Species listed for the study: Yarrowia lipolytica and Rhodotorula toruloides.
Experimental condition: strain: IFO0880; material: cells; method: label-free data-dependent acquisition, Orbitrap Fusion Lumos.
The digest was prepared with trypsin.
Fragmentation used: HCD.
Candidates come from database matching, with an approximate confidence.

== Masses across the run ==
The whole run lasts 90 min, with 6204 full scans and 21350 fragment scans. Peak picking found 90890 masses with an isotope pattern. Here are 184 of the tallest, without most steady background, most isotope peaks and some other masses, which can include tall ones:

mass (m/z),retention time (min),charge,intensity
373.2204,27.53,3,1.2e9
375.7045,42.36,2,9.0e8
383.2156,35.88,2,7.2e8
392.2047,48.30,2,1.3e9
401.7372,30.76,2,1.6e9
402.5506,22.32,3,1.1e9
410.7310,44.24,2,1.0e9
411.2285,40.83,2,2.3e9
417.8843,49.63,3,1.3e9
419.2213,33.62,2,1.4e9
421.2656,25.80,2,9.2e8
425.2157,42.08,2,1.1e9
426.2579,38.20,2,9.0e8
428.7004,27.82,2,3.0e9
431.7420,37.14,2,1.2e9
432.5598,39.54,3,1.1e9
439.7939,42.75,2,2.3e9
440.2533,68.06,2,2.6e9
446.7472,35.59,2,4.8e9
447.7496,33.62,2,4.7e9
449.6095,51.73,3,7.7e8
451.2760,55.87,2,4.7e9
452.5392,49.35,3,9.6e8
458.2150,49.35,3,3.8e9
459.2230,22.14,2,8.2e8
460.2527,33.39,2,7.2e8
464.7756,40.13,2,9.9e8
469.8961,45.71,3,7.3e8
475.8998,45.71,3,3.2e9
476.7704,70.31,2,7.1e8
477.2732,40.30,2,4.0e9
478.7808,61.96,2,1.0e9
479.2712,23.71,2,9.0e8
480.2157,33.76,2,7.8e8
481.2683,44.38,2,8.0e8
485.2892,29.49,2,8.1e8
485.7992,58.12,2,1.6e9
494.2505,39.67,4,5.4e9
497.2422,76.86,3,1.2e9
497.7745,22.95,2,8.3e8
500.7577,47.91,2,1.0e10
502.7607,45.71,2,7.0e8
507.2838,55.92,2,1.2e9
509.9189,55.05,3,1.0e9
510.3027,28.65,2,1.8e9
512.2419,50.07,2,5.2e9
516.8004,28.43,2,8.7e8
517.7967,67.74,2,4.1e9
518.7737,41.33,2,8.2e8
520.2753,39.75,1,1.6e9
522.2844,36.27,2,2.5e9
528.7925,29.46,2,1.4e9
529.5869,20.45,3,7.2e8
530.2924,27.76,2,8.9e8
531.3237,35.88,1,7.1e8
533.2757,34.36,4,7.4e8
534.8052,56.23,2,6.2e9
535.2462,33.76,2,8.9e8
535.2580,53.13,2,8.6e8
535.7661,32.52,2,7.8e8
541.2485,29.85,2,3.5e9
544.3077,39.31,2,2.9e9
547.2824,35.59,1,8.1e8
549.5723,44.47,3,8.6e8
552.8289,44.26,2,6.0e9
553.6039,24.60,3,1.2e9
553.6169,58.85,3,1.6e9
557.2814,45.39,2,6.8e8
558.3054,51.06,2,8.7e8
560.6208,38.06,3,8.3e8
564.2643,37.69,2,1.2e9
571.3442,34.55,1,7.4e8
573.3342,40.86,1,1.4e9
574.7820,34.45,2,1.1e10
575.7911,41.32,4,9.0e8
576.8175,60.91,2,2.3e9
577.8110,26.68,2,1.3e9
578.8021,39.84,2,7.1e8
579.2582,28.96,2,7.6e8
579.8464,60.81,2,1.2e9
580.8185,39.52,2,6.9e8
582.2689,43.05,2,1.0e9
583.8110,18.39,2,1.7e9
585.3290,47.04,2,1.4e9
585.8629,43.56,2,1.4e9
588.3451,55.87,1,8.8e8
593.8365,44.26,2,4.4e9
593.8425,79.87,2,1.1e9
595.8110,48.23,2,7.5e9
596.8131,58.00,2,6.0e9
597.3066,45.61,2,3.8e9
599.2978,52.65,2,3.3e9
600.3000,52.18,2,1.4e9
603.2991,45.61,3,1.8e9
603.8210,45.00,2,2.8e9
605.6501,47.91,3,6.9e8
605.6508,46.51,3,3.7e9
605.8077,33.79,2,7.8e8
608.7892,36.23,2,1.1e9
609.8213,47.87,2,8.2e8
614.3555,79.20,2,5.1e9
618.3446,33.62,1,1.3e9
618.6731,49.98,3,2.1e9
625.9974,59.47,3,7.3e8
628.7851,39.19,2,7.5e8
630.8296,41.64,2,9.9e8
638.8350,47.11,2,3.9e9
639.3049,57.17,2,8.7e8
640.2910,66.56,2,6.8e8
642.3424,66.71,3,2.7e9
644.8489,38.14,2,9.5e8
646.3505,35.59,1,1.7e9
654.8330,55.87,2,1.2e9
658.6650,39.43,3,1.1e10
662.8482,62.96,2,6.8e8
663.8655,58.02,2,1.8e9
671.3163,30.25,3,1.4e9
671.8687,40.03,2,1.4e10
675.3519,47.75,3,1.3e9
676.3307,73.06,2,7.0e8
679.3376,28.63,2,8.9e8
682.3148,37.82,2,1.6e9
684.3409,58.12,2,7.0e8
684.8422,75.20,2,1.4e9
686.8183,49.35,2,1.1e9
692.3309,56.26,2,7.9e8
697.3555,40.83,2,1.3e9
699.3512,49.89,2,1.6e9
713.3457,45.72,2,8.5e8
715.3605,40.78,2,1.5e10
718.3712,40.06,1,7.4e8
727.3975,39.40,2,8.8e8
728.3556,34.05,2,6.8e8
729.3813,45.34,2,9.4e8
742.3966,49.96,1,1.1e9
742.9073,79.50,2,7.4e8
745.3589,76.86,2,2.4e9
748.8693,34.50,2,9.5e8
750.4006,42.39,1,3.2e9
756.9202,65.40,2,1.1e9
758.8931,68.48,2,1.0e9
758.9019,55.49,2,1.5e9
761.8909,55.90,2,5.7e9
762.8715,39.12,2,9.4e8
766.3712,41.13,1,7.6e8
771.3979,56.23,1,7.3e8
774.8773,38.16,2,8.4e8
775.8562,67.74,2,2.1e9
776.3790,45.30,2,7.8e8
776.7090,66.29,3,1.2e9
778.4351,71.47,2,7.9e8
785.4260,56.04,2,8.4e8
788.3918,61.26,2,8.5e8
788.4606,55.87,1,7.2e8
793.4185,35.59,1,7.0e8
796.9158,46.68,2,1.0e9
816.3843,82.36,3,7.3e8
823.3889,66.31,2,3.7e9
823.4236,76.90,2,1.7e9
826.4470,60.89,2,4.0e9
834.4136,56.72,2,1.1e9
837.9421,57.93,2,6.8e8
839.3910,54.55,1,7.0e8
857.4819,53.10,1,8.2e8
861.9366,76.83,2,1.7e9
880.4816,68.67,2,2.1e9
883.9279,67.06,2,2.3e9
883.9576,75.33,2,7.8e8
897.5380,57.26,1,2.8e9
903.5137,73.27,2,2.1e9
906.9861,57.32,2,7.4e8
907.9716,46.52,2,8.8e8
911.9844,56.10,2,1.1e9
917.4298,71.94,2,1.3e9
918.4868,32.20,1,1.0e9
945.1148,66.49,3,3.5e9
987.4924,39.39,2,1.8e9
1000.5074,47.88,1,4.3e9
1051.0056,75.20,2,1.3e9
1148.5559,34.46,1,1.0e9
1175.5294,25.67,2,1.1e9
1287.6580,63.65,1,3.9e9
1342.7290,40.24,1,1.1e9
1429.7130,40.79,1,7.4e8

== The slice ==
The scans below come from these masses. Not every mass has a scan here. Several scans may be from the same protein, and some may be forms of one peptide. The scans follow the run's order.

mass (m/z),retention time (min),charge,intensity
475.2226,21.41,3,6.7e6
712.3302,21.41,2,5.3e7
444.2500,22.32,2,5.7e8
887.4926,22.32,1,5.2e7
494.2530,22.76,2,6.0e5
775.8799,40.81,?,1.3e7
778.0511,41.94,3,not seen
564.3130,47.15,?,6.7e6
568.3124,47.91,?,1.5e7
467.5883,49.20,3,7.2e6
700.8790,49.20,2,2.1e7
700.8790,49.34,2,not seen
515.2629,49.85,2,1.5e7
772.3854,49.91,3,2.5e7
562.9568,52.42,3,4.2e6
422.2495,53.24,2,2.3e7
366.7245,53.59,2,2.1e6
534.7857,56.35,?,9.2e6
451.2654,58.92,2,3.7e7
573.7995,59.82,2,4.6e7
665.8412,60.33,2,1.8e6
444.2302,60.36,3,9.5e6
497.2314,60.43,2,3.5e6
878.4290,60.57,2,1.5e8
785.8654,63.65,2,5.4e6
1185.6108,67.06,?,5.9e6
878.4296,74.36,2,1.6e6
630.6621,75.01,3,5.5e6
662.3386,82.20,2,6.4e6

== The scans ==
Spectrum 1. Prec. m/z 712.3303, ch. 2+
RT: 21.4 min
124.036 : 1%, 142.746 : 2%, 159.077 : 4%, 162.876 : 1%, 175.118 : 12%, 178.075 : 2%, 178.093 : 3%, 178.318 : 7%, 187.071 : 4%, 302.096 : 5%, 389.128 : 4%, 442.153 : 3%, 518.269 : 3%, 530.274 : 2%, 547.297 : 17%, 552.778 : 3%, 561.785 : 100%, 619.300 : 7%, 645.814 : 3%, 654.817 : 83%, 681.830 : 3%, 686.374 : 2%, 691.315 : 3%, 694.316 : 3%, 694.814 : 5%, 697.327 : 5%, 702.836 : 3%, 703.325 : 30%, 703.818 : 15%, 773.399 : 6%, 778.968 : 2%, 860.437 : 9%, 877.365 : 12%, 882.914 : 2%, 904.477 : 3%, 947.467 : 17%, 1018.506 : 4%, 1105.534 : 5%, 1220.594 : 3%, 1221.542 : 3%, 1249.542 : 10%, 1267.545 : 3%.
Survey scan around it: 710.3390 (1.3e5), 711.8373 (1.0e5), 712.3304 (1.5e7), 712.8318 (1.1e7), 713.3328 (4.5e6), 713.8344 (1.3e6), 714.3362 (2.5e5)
Identified fragments: y1 175.12; y4 547.30; y9^2 518.27; y10^2 561.79; y11^2 619.30; y12^2 654.82; b2 187.07; b3 302.10; b4 389.13; b9 877.37; b12 1249.54; y4-NH3 530.27; y5-NH3 686.37; y6-NH3 773.40; y7-NH3 860.44; y8-NH3 947.47; y9-NH3 1018.51; y10-NH3 1105.53; y10-H2O^2 552.78; y12-H2O^2 645.81; b5-H2O 442.15; a2 159.08; a12 1221.54; precursor-H2O^2 703.33; precursor-NH3^2 703.82
Top hit: DADSASSSRPFQR
Probability: 99%
Other candidates: none close

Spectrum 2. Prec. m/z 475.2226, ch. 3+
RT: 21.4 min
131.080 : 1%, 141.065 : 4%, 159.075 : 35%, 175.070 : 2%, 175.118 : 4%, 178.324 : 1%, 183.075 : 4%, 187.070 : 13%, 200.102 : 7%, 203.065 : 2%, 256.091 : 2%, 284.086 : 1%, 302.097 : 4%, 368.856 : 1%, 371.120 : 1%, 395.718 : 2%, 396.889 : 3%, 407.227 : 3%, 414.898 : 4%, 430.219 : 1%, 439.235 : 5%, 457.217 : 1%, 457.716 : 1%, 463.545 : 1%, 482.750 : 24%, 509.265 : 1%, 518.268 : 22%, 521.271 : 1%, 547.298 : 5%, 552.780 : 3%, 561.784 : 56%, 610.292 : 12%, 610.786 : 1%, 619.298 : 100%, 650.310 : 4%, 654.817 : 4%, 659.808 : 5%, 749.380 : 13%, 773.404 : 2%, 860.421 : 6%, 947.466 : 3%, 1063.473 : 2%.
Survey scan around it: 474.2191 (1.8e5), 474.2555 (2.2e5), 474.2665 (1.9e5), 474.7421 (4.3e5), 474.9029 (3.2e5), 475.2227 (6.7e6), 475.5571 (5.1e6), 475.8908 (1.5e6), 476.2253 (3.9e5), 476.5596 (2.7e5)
The same neutral mass as scan 1, in a different charge state and at about the same time. Shared peaks include scan 1's b2, b3, y1, y4, y9^2, y10^2, y11^2 and y12^2.
Identified fragments: y1 175.12; y4 547.30; y6^2 395.72; y7^2 439.24; y8^2 482.75; y9^2 518.27; y10^2 561.78; y11^2 619.30; y12^2 654.82; b2 187.07; b3 302.10; y6-NH3 773.40; y8-NH3 947.47; y9-H2O^2 509.27; y10-H2O^2 552.78; y11-H2O^2 610.29; y11-NH3^2 610.79; b3-H2O 284.09; b4-H2O 371.12; a2 159.08; internal-SS 175.07; internal-DS 203.07
Top hit: DADSASSSRPFQR
Probability: 99%
Other candidates: none close

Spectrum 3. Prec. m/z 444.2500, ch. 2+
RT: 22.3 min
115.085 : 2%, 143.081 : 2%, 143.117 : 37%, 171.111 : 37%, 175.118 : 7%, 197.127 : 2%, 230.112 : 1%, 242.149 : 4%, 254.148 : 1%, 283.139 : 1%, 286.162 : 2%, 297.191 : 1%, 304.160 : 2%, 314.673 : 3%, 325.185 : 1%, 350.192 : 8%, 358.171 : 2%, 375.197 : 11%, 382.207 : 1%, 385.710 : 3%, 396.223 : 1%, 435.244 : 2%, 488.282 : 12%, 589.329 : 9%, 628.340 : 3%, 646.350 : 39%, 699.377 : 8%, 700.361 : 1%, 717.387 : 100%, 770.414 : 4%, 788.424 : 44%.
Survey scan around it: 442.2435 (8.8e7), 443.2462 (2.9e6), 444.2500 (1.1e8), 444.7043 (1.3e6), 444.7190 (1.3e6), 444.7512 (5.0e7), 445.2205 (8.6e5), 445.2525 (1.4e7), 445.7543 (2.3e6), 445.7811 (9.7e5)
Identified fragments: y1 175.12; y2 304.16; y3 375.20; y4 488.28; y5 589.33; y6 646.35; y7 717.39; y8 788.42; b2 171.11; b3 242.15; y3-NH3 358.17; y5-H2O^2 286.16; y6-H2O 628.34; y6-H2O^2 314.67; y7-H2O 699.38; y7-NH3 700.36; y7-H2O^2 350.19; y8-H2O 770.41; y8-H2O^2 385.71; b5-H2O 382.21; a2 143.12; precursor-H2O^2 435.24; internal-AA-CO 115.09; internal-AA 143.08; internal-AGT 230.11
Top hit: VAAGTIAER
Probability: 99%
Other candidates: none close

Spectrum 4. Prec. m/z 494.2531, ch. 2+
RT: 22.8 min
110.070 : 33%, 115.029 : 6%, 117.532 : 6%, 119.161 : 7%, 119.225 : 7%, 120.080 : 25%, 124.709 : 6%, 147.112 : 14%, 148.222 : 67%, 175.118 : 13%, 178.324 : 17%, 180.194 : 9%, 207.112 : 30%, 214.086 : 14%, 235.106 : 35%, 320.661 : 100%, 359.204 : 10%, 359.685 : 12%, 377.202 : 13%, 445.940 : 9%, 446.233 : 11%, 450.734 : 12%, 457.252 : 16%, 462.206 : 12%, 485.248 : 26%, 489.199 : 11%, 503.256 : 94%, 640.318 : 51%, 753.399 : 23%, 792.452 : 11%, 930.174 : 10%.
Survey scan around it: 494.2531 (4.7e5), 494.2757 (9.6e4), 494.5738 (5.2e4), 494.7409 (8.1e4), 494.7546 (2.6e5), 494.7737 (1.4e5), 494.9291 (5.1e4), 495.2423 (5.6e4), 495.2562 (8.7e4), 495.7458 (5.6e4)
Identified fragments: y1 175.12; y3 359.20; y4 446.23; y5 503.26; y6 640.32; y6^2 320.66; y7 753.40; y7^2 377.20; y8^2 450.73; b2 235.11; b4 485.25; a2 207.11; a4 457.25; Imm-H 110.07; Imm-F 120.08
Top hit: SFLHGSPSR
Probability: 99%
Other candidates: none close

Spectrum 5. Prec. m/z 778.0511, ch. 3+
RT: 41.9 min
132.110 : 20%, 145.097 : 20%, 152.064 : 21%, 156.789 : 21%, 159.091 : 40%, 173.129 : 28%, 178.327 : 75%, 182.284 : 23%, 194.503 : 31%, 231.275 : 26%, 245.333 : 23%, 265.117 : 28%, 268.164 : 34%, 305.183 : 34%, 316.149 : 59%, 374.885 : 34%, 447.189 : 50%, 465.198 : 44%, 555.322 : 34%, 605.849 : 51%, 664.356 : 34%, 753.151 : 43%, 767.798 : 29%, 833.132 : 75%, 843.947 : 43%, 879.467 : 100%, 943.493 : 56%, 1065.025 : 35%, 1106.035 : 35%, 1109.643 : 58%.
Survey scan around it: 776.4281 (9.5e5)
Identified fragments: y11 1109.64; y11^2 555.32; y12^2 605.85; y16^2 843.95; y17^2 879.47; y18^2 943.49
Top hit: MANEQAM(+15.99)TEVTPTVNAGGRLPK selected as M+1
Probability: 90%
Other candidates: none close

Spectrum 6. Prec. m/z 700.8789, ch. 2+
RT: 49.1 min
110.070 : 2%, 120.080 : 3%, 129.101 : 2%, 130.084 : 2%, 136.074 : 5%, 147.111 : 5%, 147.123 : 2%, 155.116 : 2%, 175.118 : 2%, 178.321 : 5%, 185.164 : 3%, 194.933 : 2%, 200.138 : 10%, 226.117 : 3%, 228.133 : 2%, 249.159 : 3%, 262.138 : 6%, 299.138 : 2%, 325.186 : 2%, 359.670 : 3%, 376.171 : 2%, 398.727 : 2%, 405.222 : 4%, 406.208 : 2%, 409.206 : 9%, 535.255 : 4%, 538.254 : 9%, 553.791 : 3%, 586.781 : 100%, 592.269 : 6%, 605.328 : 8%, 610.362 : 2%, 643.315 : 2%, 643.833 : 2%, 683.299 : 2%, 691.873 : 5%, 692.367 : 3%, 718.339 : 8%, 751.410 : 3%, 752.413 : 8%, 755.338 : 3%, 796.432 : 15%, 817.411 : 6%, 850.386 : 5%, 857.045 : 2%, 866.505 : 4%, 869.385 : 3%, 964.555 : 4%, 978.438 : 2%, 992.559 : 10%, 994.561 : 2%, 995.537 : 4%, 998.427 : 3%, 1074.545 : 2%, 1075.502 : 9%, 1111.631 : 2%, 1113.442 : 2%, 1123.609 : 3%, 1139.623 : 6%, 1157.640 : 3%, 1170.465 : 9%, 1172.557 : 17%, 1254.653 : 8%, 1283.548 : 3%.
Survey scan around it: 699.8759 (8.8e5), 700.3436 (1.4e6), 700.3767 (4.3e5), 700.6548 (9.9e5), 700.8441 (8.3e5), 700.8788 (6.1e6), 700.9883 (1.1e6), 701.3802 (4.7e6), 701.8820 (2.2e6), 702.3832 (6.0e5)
Identified fragments: y1 147.11; y2 262.14; y3 409.21; y5 605.33; y11 1157.64; b6 610.36; b8 796.43; b8^2 398.73; b10 992.56; b11 1139.62; b12 1254.65; y1-H2O 129.10; y1-NH3 130.08; a10 964.56; a11 1111.63; precursor-H2O^2 691.87; precursor-NH3^2 692.37; internal-GLG 228.13; Imm-F 120.08
Top hit: RSPVGLGEPVFDK
Probability: 99%
Other candidates: none close

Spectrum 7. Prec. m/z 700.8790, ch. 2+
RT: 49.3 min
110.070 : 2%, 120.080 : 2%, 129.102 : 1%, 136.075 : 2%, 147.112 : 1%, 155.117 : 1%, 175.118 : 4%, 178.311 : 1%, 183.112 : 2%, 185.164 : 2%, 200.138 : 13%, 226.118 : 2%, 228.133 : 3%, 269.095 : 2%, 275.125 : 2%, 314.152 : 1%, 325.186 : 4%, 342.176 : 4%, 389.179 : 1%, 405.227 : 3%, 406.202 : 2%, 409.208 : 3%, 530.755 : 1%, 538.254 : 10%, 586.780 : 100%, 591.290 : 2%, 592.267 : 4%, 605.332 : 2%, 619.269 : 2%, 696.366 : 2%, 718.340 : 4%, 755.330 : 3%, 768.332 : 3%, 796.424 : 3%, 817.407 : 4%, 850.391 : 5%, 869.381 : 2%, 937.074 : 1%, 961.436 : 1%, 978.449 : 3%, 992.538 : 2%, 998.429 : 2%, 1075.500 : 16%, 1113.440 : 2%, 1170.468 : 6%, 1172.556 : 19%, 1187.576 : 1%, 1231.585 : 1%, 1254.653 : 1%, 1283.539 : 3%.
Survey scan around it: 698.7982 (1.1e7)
Same precursor as scan 6 and at about the same time. Shared peaks include scan 6's b8, b10, b12, y1, y3 and y5.
Identified fragments: y1 147.11; y3 409.21; y5 605.33; b8 796.42; b10 992.54; b12 1254.65; y1-H2O 129.10; Imm-F 120.08
Top hit: RSPVGLGEPVFDK
Probability: 90%
Other candidates: none close

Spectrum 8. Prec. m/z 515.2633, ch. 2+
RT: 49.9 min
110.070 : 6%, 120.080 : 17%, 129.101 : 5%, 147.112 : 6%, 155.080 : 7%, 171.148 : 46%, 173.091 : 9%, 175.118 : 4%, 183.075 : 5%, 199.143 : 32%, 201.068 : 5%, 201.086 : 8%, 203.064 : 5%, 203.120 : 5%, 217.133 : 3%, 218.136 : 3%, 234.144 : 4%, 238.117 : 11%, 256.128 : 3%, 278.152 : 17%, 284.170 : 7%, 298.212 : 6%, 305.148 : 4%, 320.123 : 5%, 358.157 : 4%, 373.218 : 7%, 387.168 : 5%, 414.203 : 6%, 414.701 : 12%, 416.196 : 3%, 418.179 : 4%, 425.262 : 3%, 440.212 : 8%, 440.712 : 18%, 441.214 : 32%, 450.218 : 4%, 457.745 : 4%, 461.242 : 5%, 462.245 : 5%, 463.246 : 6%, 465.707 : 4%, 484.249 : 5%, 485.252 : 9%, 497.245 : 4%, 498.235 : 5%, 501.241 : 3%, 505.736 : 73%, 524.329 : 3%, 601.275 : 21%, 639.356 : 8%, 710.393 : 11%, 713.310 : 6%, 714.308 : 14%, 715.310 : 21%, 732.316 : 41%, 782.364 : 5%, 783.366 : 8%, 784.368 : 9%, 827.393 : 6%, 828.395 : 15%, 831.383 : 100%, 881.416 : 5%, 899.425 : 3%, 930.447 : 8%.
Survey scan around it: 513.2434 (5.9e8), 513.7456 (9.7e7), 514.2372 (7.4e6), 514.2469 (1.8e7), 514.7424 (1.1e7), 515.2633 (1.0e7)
Identified fragments: y1 175.12; y3 373.22; y4 601.28; y5 732.32; y6 831.38; y6^2 416.20; y7 930.45; b2 199.14; b3 298.21; y5-H2O 714.31; a2 171.15
Top hit: VVVMC(+125.05)PTR
Probability: 99%
Other candidates: none close

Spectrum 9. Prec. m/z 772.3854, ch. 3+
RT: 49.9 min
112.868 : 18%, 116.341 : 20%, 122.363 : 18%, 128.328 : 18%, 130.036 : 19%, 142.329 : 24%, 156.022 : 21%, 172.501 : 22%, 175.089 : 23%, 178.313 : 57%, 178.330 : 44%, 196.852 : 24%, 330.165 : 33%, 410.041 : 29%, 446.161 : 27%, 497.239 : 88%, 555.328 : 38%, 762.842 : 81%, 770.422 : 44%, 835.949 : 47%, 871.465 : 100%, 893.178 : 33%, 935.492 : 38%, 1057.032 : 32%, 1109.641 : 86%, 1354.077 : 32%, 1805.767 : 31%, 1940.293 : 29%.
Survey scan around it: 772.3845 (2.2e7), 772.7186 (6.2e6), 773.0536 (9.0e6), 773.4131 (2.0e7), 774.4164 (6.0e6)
Identified fragments: y11 1109.64; y11^2 555.33; y15^2 770.42; y16^2 835.95; y17^2 871.47; y18^2 935.49; y20^2 1057.03; a2 175.09; internal-TEV 330.17
Top hit: MANEQAMTEVTPTVNAGGRLPK
Probability: 90%
Other candidates: none close

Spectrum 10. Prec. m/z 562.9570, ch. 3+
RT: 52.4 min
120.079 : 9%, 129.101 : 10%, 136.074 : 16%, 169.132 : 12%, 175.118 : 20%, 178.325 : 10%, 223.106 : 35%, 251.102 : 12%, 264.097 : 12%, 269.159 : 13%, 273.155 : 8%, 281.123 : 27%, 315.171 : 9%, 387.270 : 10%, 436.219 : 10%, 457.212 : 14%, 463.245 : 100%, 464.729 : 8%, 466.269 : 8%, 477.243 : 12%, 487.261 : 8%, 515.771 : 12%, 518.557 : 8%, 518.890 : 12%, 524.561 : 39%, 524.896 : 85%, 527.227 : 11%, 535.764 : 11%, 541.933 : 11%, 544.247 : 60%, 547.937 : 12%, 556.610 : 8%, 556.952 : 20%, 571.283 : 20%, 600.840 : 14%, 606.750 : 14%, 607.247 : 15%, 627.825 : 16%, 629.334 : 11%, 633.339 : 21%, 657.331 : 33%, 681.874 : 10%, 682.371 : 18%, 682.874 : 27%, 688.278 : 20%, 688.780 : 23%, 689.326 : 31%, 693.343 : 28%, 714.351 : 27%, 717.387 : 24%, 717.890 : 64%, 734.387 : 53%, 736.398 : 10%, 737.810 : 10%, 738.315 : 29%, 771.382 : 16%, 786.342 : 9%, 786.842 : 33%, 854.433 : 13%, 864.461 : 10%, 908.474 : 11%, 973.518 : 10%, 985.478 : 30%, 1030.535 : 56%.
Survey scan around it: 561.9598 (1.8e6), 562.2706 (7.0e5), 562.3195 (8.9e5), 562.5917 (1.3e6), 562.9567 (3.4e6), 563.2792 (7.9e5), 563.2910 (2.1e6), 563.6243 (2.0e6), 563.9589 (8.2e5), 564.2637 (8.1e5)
Identified fragments: y1 175.12; y3 387.27; y8 973.52; y8^2 487.26; y9 1030.54; y9^2 515.77; b4 457.21; b5 544.25; b6 657.33; b7 714.35; b8 771.38; b5-NH3 527.23; b10-H2O^2 477.24; a6 629.33; precursor-H2O^3 556.95
Top hit: ARNDSIGGTVTC(+125.05)VIR
Probability: 99%
Other candidates: none close

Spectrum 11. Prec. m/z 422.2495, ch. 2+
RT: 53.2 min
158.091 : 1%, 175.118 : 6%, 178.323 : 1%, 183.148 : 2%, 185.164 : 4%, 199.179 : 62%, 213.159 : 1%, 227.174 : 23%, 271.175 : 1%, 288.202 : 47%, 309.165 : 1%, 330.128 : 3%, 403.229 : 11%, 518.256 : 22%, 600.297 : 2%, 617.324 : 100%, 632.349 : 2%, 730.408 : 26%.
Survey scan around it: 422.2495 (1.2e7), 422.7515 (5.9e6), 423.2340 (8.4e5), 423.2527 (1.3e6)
Identified fragments: y1 175.12; y2 288.20; y3 403.23; y4 518.26; y5 617.32; y5^2 309.17; y6 730.41; b2 227.17; y1-NH3 158.09; y2-NH3 271.18; y5-NH3 600.30; a2 199.18; internal-LV-CO 185.16; internal-LV 213.16; internal-VDD 330.13
Top hit: LLVDDLR
Probability: 85%
Other candidates: ILVDDLR, 5%; LIVDDLR, 5%
Mass alone cannot separate the I and L versions.

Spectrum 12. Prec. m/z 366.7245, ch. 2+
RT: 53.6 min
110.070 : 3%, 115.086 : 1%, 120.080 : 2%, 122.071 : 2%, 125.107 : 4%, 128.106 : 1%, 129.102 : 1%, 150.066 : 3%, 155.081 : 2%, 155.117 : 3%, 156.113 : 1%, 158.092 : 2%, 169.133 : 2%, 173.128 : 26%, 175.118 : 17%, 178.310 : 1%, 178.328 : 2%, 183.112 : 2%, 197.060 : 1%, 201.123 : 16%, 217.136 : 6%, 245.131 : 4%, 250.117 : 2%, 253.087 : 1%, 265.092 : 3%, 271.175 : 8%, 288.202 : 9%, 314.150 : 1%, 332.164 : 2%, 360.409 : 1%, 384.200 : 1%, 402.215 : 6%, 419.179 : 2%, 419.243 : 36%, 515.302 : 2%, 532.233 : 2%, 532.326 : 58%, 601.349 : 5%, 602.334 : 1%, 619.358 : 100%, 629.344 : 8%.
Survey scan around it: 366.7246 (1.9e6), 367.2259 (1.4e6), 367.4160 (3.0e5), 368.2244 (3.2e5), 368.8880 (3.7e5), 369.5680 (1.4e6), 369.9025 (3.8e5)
Identified fragments: nothing assigned
Top hit: no peptide assigned

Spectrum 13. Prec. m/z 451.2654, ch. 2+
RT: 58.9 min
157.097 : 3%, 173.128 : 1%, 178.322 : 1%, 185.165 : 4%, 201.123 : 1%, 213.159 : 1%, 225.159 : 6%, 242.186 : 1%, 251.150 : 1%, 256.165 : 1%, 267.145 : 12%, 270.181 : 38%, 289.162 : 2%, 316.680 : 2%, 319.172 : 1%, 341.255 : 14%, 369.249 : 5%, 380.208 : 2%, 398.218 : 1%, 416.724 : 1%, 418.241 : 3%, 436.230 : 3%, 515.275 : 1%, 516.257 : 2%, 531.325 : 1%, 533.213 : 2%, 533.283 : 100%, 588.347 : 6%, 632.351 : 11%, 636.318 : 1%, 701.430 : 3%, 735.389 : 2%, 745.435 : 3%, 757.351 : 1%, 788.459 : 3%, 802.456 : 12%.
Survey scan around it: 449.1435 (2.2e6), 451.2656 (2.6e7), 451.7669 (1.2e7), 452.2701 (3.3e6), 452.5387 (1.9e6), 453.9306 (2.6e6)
Identified fragments: y3 289.16; y4 436.23; y5 533.28; y5^2 267.15; y6 632.35; y6^2 316.68; y7 745.44; y8 802.46; b2 157.10; b3 270.18; b4 369.25; y5-NH3 516.26; a3 242.19; a4 341.26; internal-LV-CO 185.17; internal-LV 213.16
Top hit: VGLVPFGGR
Probability: 99%
Other candidates: none close

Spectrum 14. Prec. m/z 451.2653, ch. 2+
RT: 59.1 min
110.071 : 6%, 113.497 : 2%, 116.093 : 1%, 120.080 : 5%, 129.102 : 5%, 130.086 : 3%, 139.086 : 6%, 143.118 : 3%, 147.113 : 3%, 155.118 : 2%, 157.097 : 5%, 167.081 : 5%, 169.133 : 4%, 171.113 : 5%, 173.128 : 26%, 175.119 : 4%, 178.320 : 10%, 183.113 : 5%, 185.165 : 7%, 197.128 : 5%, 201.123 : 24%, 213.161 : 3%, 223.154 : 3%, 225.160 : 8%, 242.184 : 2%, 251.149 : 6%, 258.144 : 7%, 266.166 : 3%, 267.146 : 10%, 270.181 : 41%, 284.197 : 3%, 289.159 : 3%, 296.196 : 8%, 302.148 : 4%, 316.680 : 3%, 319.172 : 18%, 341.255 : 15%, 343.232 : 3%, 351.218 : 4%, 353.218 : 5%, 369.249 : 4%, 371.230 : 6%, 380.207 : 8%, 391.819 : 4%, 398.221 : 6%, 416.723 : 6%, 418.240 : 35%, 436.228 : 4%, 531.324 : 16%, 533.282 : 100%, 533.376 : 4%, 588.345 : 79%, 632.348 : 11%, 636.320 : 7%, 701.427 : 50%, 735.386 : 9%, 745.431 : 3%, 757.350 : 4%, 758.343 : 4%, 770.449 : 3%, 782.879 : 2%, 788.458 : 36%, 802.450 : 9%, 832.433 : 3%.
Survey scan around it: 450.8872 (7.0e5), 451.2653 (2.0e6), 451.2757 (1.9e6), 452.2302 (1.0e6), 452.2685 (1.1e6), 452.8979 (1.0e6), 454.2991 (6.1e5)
The same precursor as scan 13 and at about the same time. Shared peaks include that scan's y3, y4, y5, y5^2, y6, y6^2, y7 and y8.
Identified fragments: y1 175.12; y3 289.16; y4 436.23; y5 533.28; y5^2 267.15; y6 632.35; y6^2 316.68; y7 745.43; y8 802.45; b2 157.10; b3 270.18; b4 369.25; b2-H2O 139.09; a2 129.10; a3 242.18; a4 341.26; internal-PFG 302.15; Imm-F 120.08
Top hit: VGLVPFGGR
Probability: 99%
Other candidates: none close

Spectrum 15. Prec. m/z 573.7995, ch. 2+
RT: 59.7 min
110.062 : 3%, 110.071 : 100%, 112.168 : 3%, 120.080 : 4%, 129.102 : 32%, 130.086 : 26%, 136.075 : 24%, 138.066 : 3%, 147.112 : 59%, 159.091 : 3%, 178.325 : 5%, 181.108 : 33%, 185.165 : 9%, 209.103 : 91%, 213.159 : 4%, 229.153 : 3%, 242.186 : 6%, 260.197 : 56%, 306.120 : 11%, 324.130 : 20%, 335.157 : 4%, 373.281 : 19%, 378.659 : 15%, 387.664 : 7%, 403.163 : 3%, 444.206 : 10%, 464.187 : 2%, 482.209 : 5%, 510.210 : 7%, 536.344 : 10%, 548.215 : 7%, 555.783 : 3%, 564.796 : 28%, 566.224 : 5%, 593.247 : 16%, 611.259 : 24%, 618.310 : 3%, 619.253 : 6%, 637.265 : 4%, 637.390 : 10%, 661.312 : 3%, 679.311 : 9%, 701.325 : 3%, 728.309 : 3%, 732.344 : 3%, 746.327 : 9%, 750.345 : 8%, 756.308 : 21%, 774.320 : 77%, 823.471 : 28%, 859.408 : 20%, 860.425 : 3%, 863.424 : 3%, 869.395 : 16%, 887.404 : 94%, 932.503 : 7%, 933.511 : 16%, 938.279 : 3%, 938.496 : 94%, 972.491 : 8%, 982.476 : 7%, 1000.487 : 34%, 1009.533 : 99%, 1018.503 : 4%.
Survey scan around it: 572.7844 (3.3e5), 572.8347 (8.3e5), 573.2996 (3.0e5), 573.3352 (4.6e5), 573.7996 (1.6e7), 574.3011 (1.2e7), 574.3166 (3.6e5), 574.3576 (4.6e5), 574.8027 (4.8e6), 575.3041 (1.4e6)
Identified fragments: y1 147.11; y2 260.20; y3 373.28; y4 536.34; y5 637.39; y6 823.47; y7 938.50; y8 1009.53; b2 209.10; b3 324.13; b4 510.21; b5 611.26; b6 774.32; b6^2 387.66; b7 887.40; b7^2 444.21; b8 1000.49; y1-H2O 129.10; y1-NH3 130.09; y2-H2O 242.19; b3-H2O 306.12; b5-H2O 593.25; b6-H2O 756.31; b6-H2O^2 378.66; b7-H2O 869.40; b8-H2O 982.48; a2 181.11; a6 746.33; a7 859.41; a8 972.49; precursor-H2O^2 564.80; internal-DWT 403.16; internal-DWTY 566.22; Imm-H 110.07; Imm-Y 136.08; Imm-W 159.09
Top hit: HADWTYLLK
Probability: 99%
Other candidates: none close

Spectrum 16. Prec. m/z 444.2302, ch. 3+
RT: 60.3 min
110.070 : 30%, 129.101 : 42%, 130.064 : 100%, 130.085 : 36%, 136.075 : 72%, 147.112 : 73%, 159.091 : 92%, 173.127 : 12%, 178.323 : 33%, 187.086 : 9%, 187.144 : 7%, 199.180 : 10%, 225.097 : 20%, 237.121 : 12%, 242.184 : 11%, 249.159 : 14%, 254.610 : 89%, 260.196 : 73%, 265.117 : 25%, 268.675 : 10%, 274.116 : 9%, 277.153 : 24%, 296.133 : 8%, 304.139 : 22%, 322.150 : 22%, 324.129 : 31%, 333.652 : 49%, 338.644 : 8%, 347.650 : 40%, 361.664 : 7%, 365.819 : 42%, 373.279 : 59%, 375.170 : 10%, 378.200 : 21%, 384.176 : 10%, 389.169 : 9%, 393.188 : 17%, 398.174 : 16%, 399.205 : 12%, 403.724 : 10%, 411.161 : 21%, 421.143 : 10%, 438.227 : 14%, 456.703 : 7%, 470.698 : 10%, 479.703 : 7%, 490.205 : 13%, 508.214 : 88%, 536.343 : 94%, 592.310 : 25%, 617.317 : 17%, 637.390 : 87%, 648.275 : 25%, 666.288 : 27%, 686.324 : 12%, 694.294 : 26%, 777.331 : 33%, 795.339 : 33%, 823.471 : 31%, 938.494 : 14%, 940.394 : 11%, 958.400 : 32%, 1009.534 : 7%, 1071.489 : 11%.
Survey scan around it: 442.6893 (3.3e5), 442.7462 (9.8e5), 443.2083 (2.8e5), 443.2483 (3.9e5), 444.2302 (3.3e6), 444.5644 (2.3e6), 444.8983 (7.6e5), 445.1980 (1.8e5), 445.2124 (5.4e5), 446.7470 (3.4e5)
Against scan 15, this peptide measures about 184.08 Da heavier. Recurring here: scan 15's y1, y2, y3, y4, y5, y6, y7 and y8. Shifted by that mass: scan 15's b2 to 393.19 (b4 here), b3 to 508.21 (b5 here), b4 to 694.29 (b6 here), b5 to 795.34 (b7 here), b6 to 958.40 (b8 here).
Identified fragments: y1 147.11; y2 260.20; y3 373.28; y3^2 187.14; y4 536.34; y4^2 268.68; y5 637.39; y6 823.47; y7 938.49; y8 1009.53; y10^2 617.32; b3 322.15; b4 393.19; b5 508.21; b5^2 254.61; b6 694.29; b6^2 347.65; b7 795.34; b7^2 398.17; b8 958.40; b8^2 479.70; b9 1071.49; y1-H2O 129.10; y1-NH3 130.09; y2-H2O 242.18; y6-NH3^2 403.72; b3-H2O 304.14; b5-H2O 490.21; b6-H2O^2 338.64; b7-H2O 777.33; b7-H2O^2 389.17; b8-H2O 940.39; b8-H2O^2 470.70; precursor-H2O^3 438.23; internal-SH 225.10; internal-TY-CO 237.12; internal-YL-CO 249.16; internal-TY 265.12; internal-YL 277.15; internal-SHA 296.13; internal-HAD 324.13; internal-TYL 378.20; internal-SHAD 411.16; Imm-H 110.07; Imm-Y 136.08; Imm-W 159.09
Top hit: PSHADWTYLLK
Probability: 99%
Other candidates: none close

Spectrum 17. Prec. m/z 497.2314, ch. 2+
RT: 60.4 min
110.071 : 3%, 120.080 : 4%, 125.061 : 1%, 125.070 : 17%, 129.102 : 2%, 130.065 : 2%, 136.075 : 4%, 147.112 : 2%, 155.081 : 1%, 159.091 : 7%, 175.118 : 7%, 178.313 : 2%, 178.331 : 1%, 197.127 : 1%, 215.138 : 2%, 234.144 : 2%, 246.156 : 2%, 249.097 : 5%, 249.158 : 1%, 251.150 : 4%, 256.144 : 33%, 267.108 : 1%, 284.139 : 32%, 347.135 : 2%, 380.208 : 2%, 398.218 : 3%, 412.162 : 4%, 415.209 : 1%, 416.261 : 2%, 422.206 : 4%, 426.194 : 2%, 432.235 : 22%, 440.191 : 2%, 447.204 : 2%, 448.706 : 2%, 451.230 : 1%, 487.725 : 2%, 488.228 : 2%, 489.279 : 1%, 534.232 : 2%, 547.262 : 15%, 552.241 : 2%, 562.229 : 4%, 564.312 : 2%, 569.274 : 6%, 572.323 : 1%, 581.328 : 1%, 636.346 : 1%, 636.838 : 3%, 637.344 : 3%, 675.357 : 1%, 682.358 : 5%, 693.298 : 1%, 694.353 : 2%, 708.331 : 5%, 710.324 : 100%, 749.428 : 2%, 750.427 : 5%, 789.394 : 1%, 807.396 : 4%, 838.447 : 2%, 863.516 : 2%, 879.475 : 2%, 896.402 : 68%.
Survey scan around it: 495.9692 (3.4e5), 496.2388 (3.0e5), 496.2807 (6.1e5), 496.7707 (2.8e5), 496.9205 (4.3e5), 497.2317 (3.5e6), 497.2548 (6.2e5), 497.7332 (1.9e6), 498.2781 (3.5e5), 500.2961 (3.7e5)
Identified fragments: y1 175.12; y2 246.16; y3 432.24; y4 547.26; y5 710.32; y6 896.40; y6^2 448.71; b2 284.14; b3 447.20; b4 562.23; y3-NH3 415.21; y5-NH3 693.30; y6-NH3^2 440.19; a2 256.14; a4 534.23; precursor-H2O^2 488.23; Imm-Y 136.08; Imm-W 159.09
Top hit: PWYDWAR
Probability: 99%
Other candidates: none close

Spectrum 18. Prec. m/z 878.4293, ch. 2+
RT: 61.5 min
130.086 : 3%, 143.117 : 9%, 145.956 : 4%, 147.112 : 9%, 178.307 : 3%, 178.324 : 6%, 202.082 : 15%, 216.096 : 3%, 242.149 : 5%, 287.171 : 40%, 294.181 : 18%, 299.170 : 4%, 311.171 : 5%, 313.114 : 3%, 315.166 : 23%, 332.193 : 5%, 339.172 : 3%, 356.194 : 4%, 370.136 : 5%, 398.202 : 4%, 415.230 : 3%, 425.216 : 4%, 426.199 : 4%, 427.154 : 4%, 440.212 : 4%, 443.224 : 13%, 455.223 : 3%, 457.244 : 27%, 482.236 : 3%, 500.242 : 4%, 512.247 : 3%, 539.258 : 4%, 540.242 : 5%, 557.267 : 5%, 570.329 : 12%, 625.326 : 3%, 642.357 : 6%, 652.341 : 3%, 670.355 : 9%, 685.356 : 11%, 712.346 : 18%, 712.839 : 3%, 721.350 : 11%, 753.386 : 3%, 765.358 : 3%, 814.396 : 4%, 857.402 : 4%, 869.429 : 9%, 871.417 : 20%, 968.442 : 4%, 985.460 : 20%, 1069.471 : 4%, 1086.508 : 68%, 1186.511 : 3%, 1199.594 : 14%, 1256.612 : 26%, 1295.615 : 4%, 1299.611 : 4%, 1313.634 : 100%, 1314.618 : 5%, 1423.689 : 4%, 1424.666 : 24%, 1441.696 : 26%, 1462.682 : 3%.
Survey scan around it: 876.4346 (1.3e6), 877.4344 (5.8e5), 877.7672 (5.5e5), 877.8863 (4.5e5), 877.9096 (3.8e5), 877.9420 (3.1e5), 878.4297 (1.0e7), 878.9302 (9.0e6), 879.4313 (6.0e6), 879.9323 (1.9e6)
Identified fragments: y1 147.11; y2 294.18; y3 457.24; y4 570.33; y5 685.36; y6 814.40; y7 871.42; y8 985.46; y9 1086.51; y10 1199.59; y11 1256.61; y12 1313.63; y13 1441.70; y13^2 721.35; b3 202.08; b4 315.17; b5 443.22; b6 500.24; b7 557.27; b8 670.36; b14 1299.61; b15 1462.68; y1-NH3 130.09; y8-NH3 968.44; y9-NH3 1069.47; y12-H2O 1295.62; y13-H2O 1423.69; y13-NH3 1424.67; y13-H2O^2 712.35; y13-NH3^2 712.84; b5-H2O 425.22; b5-NH3 426.20; b6-H2O 482.24; b7-H2O 539.26; b7-NH3 540.24; b8-H2O 652.34; b9-H2O 753.39; a4 287.17; a5 415.23; a8 642.36; precursor-H2O^2 869.43; internal-TN 216.10; internal-IQ 242.15; internal-GIQ 299.17; internal-GGIQ 356.19
Top hit: SGGIQGGITNGEDIYFK
Probability: 99%
Other candidates: none close

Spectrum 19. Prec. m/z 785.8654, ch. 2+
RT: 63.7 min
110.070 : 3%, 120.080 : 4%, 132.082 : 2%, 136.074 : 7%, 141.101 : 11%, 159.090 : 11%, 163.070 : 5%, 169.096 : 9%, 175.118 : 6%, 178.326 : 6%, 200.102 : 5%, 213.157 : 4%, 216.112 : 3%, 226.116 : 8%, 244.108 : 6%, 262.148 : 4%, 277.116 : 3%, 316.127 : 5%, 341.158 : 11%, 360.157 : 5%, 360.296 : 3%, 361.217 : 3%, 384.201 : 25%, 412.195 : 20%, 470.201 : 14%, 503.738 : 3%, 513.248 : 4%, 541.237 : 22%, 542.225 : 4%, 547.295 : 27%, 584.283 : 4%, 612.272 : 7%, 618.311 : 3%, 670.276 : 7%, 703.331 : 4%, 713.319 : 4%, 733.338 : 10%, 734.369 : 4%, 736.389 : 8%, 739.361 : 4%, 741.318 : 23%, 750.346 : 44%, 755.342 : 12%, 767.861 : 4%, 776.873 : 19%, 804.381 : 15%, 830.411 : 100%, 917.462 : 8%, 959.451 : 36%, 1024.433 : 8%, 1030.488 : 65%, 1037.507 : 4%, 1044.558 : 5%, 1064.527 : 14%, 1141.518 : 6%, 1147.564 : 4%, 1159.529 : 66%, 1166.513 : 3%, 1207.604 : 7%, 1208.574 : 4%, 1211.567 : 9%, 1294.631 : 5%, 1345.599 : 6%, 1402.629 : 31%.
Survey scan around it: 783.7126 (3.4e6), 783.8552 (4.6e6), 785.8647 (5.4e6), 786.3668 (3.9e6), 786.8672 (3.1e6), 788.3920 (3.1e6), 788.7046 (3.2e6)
Identified fragments: y1 175.12; y2 262.15; y3 361.22; y4 547.30; y7 830.41; y8 959.45; y9 1030.49; y10 1159.53; y11 1345.60; y12 1402.63; y13^2 750.35; b2 169.10; b3 226.12; b4 412.20; b5 541.24; b6 612.27; b7 741.32; b10 1024.43; y10-H2O 1141.52; a2 141.10; a4 384.20; a6 584.28; a7 713.32; internal-GW-CO 216.11; internal-GW 244.11; internal-WE 316.13; internal-PGW 341.16; internal-PGWE 470.20; internal-PGWEAE 670.28; Imm-W 159.09
Top hit: APGWEAEPADWVSR
Probability: 99%
Other candidates: none close

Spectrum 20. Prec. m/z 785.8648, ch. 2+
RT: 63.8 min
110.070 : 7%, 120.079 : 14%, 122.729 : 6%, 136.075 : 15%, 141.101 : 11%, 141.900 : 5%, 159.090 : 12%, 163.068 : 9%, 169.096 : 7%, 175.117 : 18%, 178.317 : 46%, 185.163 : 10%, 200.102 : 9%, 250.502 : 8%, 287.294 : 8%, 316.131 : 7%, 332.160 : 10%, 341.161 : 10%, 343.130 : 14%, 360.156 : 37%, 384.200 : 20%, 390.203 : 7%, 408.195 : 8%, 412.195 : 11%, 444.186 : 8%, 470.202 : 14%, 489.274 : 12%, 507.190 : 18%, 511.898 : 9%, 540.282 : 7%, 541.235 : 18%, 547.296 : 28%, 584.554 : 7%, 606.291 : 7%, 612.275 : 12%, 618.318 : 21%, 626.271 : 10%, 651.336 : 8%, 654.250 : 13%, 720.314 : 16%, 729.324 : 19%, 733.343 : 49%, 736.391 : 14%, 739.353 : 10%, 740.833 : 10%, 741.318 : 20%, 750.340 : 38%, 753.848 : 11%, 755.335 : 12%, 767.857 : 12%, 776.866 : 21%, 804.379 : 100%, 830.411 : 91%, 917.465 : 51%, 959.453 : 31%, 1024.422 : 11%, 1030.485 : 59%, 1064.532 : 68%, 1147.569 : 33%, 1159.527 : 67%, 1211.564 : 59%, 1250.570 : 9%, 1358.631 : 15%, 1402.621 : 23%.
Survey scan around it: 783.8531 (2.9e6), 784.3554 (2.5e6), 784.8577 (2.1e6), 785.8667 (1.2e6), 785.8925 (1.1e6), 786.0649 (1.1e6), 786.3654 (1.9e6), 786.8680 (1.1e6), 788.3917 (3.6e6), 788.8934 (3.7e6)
Same precursor as scan 19 and at about the same time. The peaks in common include scan 19's y1, y4, y7, y8, y9, y10, y12 and y13^2.
Identified fragments: y1 175.12; y4 547.30; y7 830.41; y8 959.45; y9 1030.49; y10 1159.53; y12 1402.62; y13^2 750.34; b2 169.10; b4 412.20; b5 541.24; b6 612.28; b7 741.32; b10 1024.42; a2 141.10; a4 384.20; precursor-H2O^2 776.87; internal-PGW 341.16; internal-GWEA 444.19; internal-PGWE 470.20; Imm-W 159.09
Top hit: APGWEAEPADWVSR
Probability: 99%
Other candidates: none close

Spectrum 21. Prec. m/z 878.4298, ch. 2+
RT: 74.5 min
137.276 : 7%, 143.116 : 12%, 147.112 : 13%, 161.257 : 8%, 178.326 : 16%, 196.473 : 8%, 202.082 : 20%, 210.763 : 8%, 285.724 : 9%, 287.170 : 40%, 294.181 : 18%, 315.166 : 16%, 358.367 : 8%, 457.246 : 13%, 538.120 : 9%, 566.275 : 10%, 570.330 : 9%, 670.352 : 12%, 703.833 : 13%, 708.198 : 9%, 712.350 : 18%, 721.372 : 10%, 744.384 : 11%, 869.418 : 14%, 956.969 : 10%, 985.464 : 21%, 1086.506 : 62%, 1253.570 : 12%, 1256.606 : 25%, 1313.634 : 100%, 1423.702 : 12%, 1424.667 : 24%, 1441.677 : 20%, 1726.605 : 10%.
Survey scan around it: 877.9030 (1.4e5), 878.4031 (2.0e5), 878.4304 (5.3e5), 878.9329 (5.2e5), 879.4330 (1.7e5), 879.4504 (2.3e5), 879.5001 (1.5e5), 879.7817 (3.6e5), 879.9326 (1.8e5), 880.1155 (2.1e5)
Same precursor as scan 18, but 13 min later. The peaks in common include scan 18's y2, y3, y4, y8, y9, y11, y12 and y13.
Identified fragments: y1 147.11; y2 294.18; y3 457.25; y4 570.33; y8 985.46; y9 1086.51; y11 1256.61; y12 1313.63; y13 1441.68; b3 202.08; b4 315.17; b8 670.35; y13-H2O 1423.70; y13-NH3 1424.67; y13-H2O^2 712.35; a4 287.17; precursor-H2O^2 869.42
Top hit: SGGIQGGITNGEDIYFK
Probability: 99%
Other candidates: none close

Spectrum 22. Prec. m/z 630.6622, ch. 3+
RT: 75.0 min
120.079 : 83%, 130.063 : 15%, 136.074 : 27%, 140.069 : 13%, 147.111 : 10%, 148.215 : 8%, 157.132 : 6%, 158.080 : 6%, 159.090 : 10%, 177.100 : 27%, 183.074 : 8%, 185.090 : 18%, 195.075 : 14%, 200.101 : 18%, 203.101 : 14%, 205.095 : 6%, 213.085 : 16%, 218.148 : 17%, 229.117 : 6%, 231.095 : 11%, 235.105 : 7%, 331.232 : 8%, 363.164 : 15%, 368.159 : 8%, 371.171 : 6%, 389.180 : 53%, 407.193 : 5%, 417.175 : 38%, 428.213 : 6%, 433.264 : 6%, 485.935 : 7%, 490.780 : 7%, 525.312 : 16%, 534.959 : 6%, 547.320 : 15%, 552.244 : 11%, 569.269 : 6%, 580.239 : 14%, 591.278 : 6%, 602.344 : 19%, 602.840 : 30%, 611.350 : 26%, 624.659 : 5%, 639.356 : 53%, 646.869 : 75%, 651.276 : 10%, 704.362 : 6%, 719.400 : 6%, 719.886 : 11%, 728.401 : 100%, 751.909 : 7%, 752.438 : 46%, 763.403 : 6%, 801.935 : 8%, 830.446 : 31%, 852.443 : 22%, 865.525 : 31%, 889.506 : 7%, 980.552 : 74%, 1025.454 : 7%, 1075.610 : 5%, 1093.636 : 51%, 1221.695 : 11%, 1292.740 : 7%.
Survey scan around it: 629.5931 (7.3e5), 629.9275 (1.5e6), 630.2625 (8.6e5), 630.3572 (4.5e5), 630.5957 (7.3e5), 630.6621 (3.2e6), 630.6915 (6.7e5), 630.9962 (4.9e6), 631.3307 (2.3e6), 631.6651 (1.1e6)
Identified fragments: y1 147.11; y2 218.15; y3 331.23; y5 525.31; y6 639.36; y7 752.44; y8 865.53; y8^2 433.26; y9 980.55; y9^2 490.78; y10 1093.64; y10^2 547.32; y11 1221.70; y11^2 611.35; y12 1292.74; y12^2 646.87; y13^2 728.40; y14^2 801.94; y14^3 534.96; y15^2 830.45; b2 231.10; b9 1025.45; y11-H2O^2 602.34; y11-NH3^2 602.84; y13-H2O^2 719.40; y13-NH3^2 719.89; b2-H2O 213.09; b4-H2O 417.18; b5-H2O 580.24; b6-H2O 651.28; a2 203.10; precursor-H2O^3 624.66; internal-GF-CO 177.10; internal-AQ 200.10; internal-GF 205.10; internal-LD 229.12; internal-YA 235.11; internal-YAQ 363.16; internal-GFY 368.16; internal-AQLD 428.21; Imm-F 120.08; Imm-Y 136.07
Top hit: ETGFYAQLDLLNGHIAK
Probability: 99%
Other candidates: none close

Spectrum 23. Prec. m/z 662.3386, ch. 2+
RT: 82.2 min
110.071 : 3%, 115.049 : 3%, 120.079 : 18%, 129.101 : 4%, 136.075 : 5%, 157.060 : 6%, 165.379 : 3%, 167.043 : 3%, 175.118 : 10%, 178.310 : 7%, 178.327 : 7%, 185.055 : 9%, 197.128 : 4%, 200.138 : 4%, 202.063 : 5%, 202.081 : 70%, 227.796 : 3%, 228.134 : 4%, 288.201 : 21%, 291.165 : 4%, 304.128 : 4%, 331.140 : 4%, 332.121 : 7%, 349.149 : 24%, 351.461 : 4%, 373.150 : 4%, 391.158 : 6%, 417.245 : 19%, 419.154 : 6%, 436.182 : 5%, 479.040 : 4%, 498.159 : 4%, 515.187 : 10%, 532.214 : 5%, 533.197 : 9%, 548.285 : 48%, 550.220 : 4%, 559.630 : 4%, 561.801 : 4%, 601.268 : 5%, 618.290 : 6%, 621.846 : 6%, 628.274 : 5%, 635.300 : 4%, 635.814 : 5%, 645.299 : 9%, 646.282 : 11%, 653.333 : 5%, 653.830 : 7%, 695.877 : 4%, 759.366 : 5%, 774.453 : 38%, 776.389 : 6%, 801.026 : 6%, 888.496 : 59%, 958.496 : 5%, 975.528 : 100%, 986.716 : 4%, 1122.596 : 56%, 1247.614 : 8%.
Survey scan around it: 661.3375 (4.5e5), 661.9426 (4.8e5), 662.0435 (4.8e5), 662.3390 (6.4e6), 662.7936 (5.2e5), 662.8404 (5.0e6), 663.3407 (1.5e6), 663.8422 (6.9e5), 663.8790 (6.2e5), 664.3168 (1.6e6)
Identified fragments: y1 175.12; y2 288.20; y3 417.25; y4 548.29; y6 774.45; y7 888.50; y8 975.53; y9 1122.60; y9^2 561.80; b2 202.08; b3 349.15; b4 436.18; b5 550.22; b7 776.39; y8-NH3 958.50; b2-NH3 185.06; b3-H2O 331.14; b3-NH3 332.12; b4-NH3 419.15; b5-H2O 532.21; b5-NH3 533.20; b6-H2O 645.30; b6-NH3 646.28; b7-NH3 759.37; precursor-H2O^2 653.33; precursor-NH3^2 653.83; internal-NI-CO 200.14; internal-NI 228.13; Imm-F 120.08
Top hit: SNFSNILMELR
Probability: 99%
Other candidates: none close

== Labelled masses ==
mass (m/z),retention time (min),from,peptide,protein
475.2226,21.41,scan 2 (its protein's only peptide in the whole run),DADSASSSRPFQR,Proteophosphoglycan ppg4 (A0A0K3C9B8) (rests on one peptide)
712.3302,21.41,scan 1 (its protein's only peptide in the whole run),DADSASSSRPFQR,Proteophosphoglycan ppg4 (A0A0K3C9B8) (rests on one peptide)
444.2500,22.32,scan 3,VAAGTIAER,Chorismate synthase (A0A0K3CD71)
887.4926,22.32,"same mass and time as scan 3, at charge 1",VAAGTIAER,Chorismate synthase (A0A0K3CD71)
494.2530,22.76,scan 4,SFLHGSPSR,Chromatin remodeling complex subunit (A0A2T0A5F8)
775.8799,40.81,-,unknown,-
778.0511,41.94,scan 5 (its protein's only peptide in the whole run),MANEQAM(+15.99)TEVTPTVNAGGRLPK selected as M+1,RHTO0S11e03796g1_1 (A0A061B750) (rests on one peptide)
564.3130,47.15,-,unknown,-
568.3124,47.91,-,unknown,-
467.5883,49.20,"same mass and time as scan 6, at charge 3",RSPVGLGEPVFDK,Chorismate synthase (A0A0K3CD71)
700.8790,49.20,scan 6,RSPVGLGEPVFDK,Chorismate synthase (A0A0K3CD71)
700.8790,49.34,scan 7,RSPVGLGEPVFDK,Chorismate synthase (A0A0K3CD71)
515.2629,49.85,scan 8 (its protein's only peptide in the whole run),VVVMC(+125.05)PTR,RNA helicase (A0A511K6Y0) (rests on one peptide)
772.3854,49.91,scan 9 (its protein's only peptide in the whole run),MANEQAMTEVTPTVNAGGRLPK,RHTO0S11e03796g1_1 (A0A061B750) (rests on one peptide)
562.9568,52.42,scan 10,ARNDSIGGTVTC(+125.05)VIR,Chorismate synthase (A0A0K3CD71)
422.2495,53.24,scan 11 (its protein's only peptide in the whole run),LLVDDLR,Formin binding protein (A0A2T0AFE2) (rests on one peptide)
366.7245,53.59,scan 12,unknown,-
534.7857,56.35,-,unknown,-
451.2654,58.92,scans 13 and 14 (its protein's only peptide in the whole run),VGLVPFGGR,FGENESH: predicted gene_4.13 protein (A0A0K3CGT2) (rests on one peptide)
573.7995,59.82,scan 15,HADWTYLLK,Chorismate synthase (A0A0K3CD71)
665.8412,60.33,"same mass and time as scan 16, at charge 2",PSHADWTYLLK,Chorismate synthase (A0A0K3CD71)
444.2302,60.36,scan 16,PSHADWTYLLK,Chorismate synthase (A0A0K3CD71)
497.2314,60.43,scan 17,PWYDWAR,BY PROTMAP: gi|472586964|gb|EMS24463.1| SWI/SNF family DNA-dependent ATPase Ris1 [Rhodosporidium toruloides NP11] gi|647394852|emb|CDR36086.1| RHTO0S01e13960g1_1 [Rhodosporidium toruloides] (A0A0K3C6G7)
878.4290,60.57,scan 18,SGGIQGGITNGEDIYFK,Chorismate synthase (A0A0K3CD71)
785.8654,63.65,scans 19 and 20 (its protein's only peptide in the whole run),APGWEAEPADWVSR,Mannosyltransferase putative-domain containing protein (A0A2S9ZYN0) (rests on one peptide)
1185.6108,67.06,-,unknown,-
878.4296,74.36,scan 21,SGGIQGGITNGEDIYFK,Chorismate synthase (A0A0K3CD71)
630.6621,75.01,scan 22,ETGFYAQLDLLNGHIAK,BY PROTMAP: gi|472586964|gb|EMS24463.1| SWI/SNF family DNA-dependent ATPase Ris1 [Rhodosporidium toruloides NP11] gi|647394852|emb|CDR36086.1| RHTO0S01e13960g1_1 [Rhodosporidium toruloides] (A0A0K3C6G7)
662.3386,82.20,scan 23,SNFSNILMELR,Chromatin remodeling complex subunit (A0A2T0A5F8)

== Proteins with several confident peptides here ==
- Scans 3, 6, 7, 10, 15, 16, 18 and 21: 6 peptides of Chorismate synthase (FGENESH: predicted gene_5.249, A0A0K3CD71). These scans cover residues 102-112, 133-141, 214-241 and 294-310 of its 410 residues.
- Scans 4 and 23: 2 peptides of Chromatin remodeling complex subunit (AAT19DRAFT_16000, A0A2T0A5F8). These scans cover residues 30-38 and 1195-1205 of its 1986 residues.
- Scans 17 and 22: 2 peptides of BY PROTMAP: gi|472586964|gb|EMS24463.1| SWI/SNF family DNA-dependent ATPase Ris1 [Rhodosporidium toruloides NP11] gi|647394852|emb|CDR36086.1| RHTO0S01e13960g1_1 [Rhodosporidium toruloides] (FGENESH: predicted gene_2.294, A0A0K3C6G7). These scans cover residues 272-288 and 623-629 of its 1158 residues.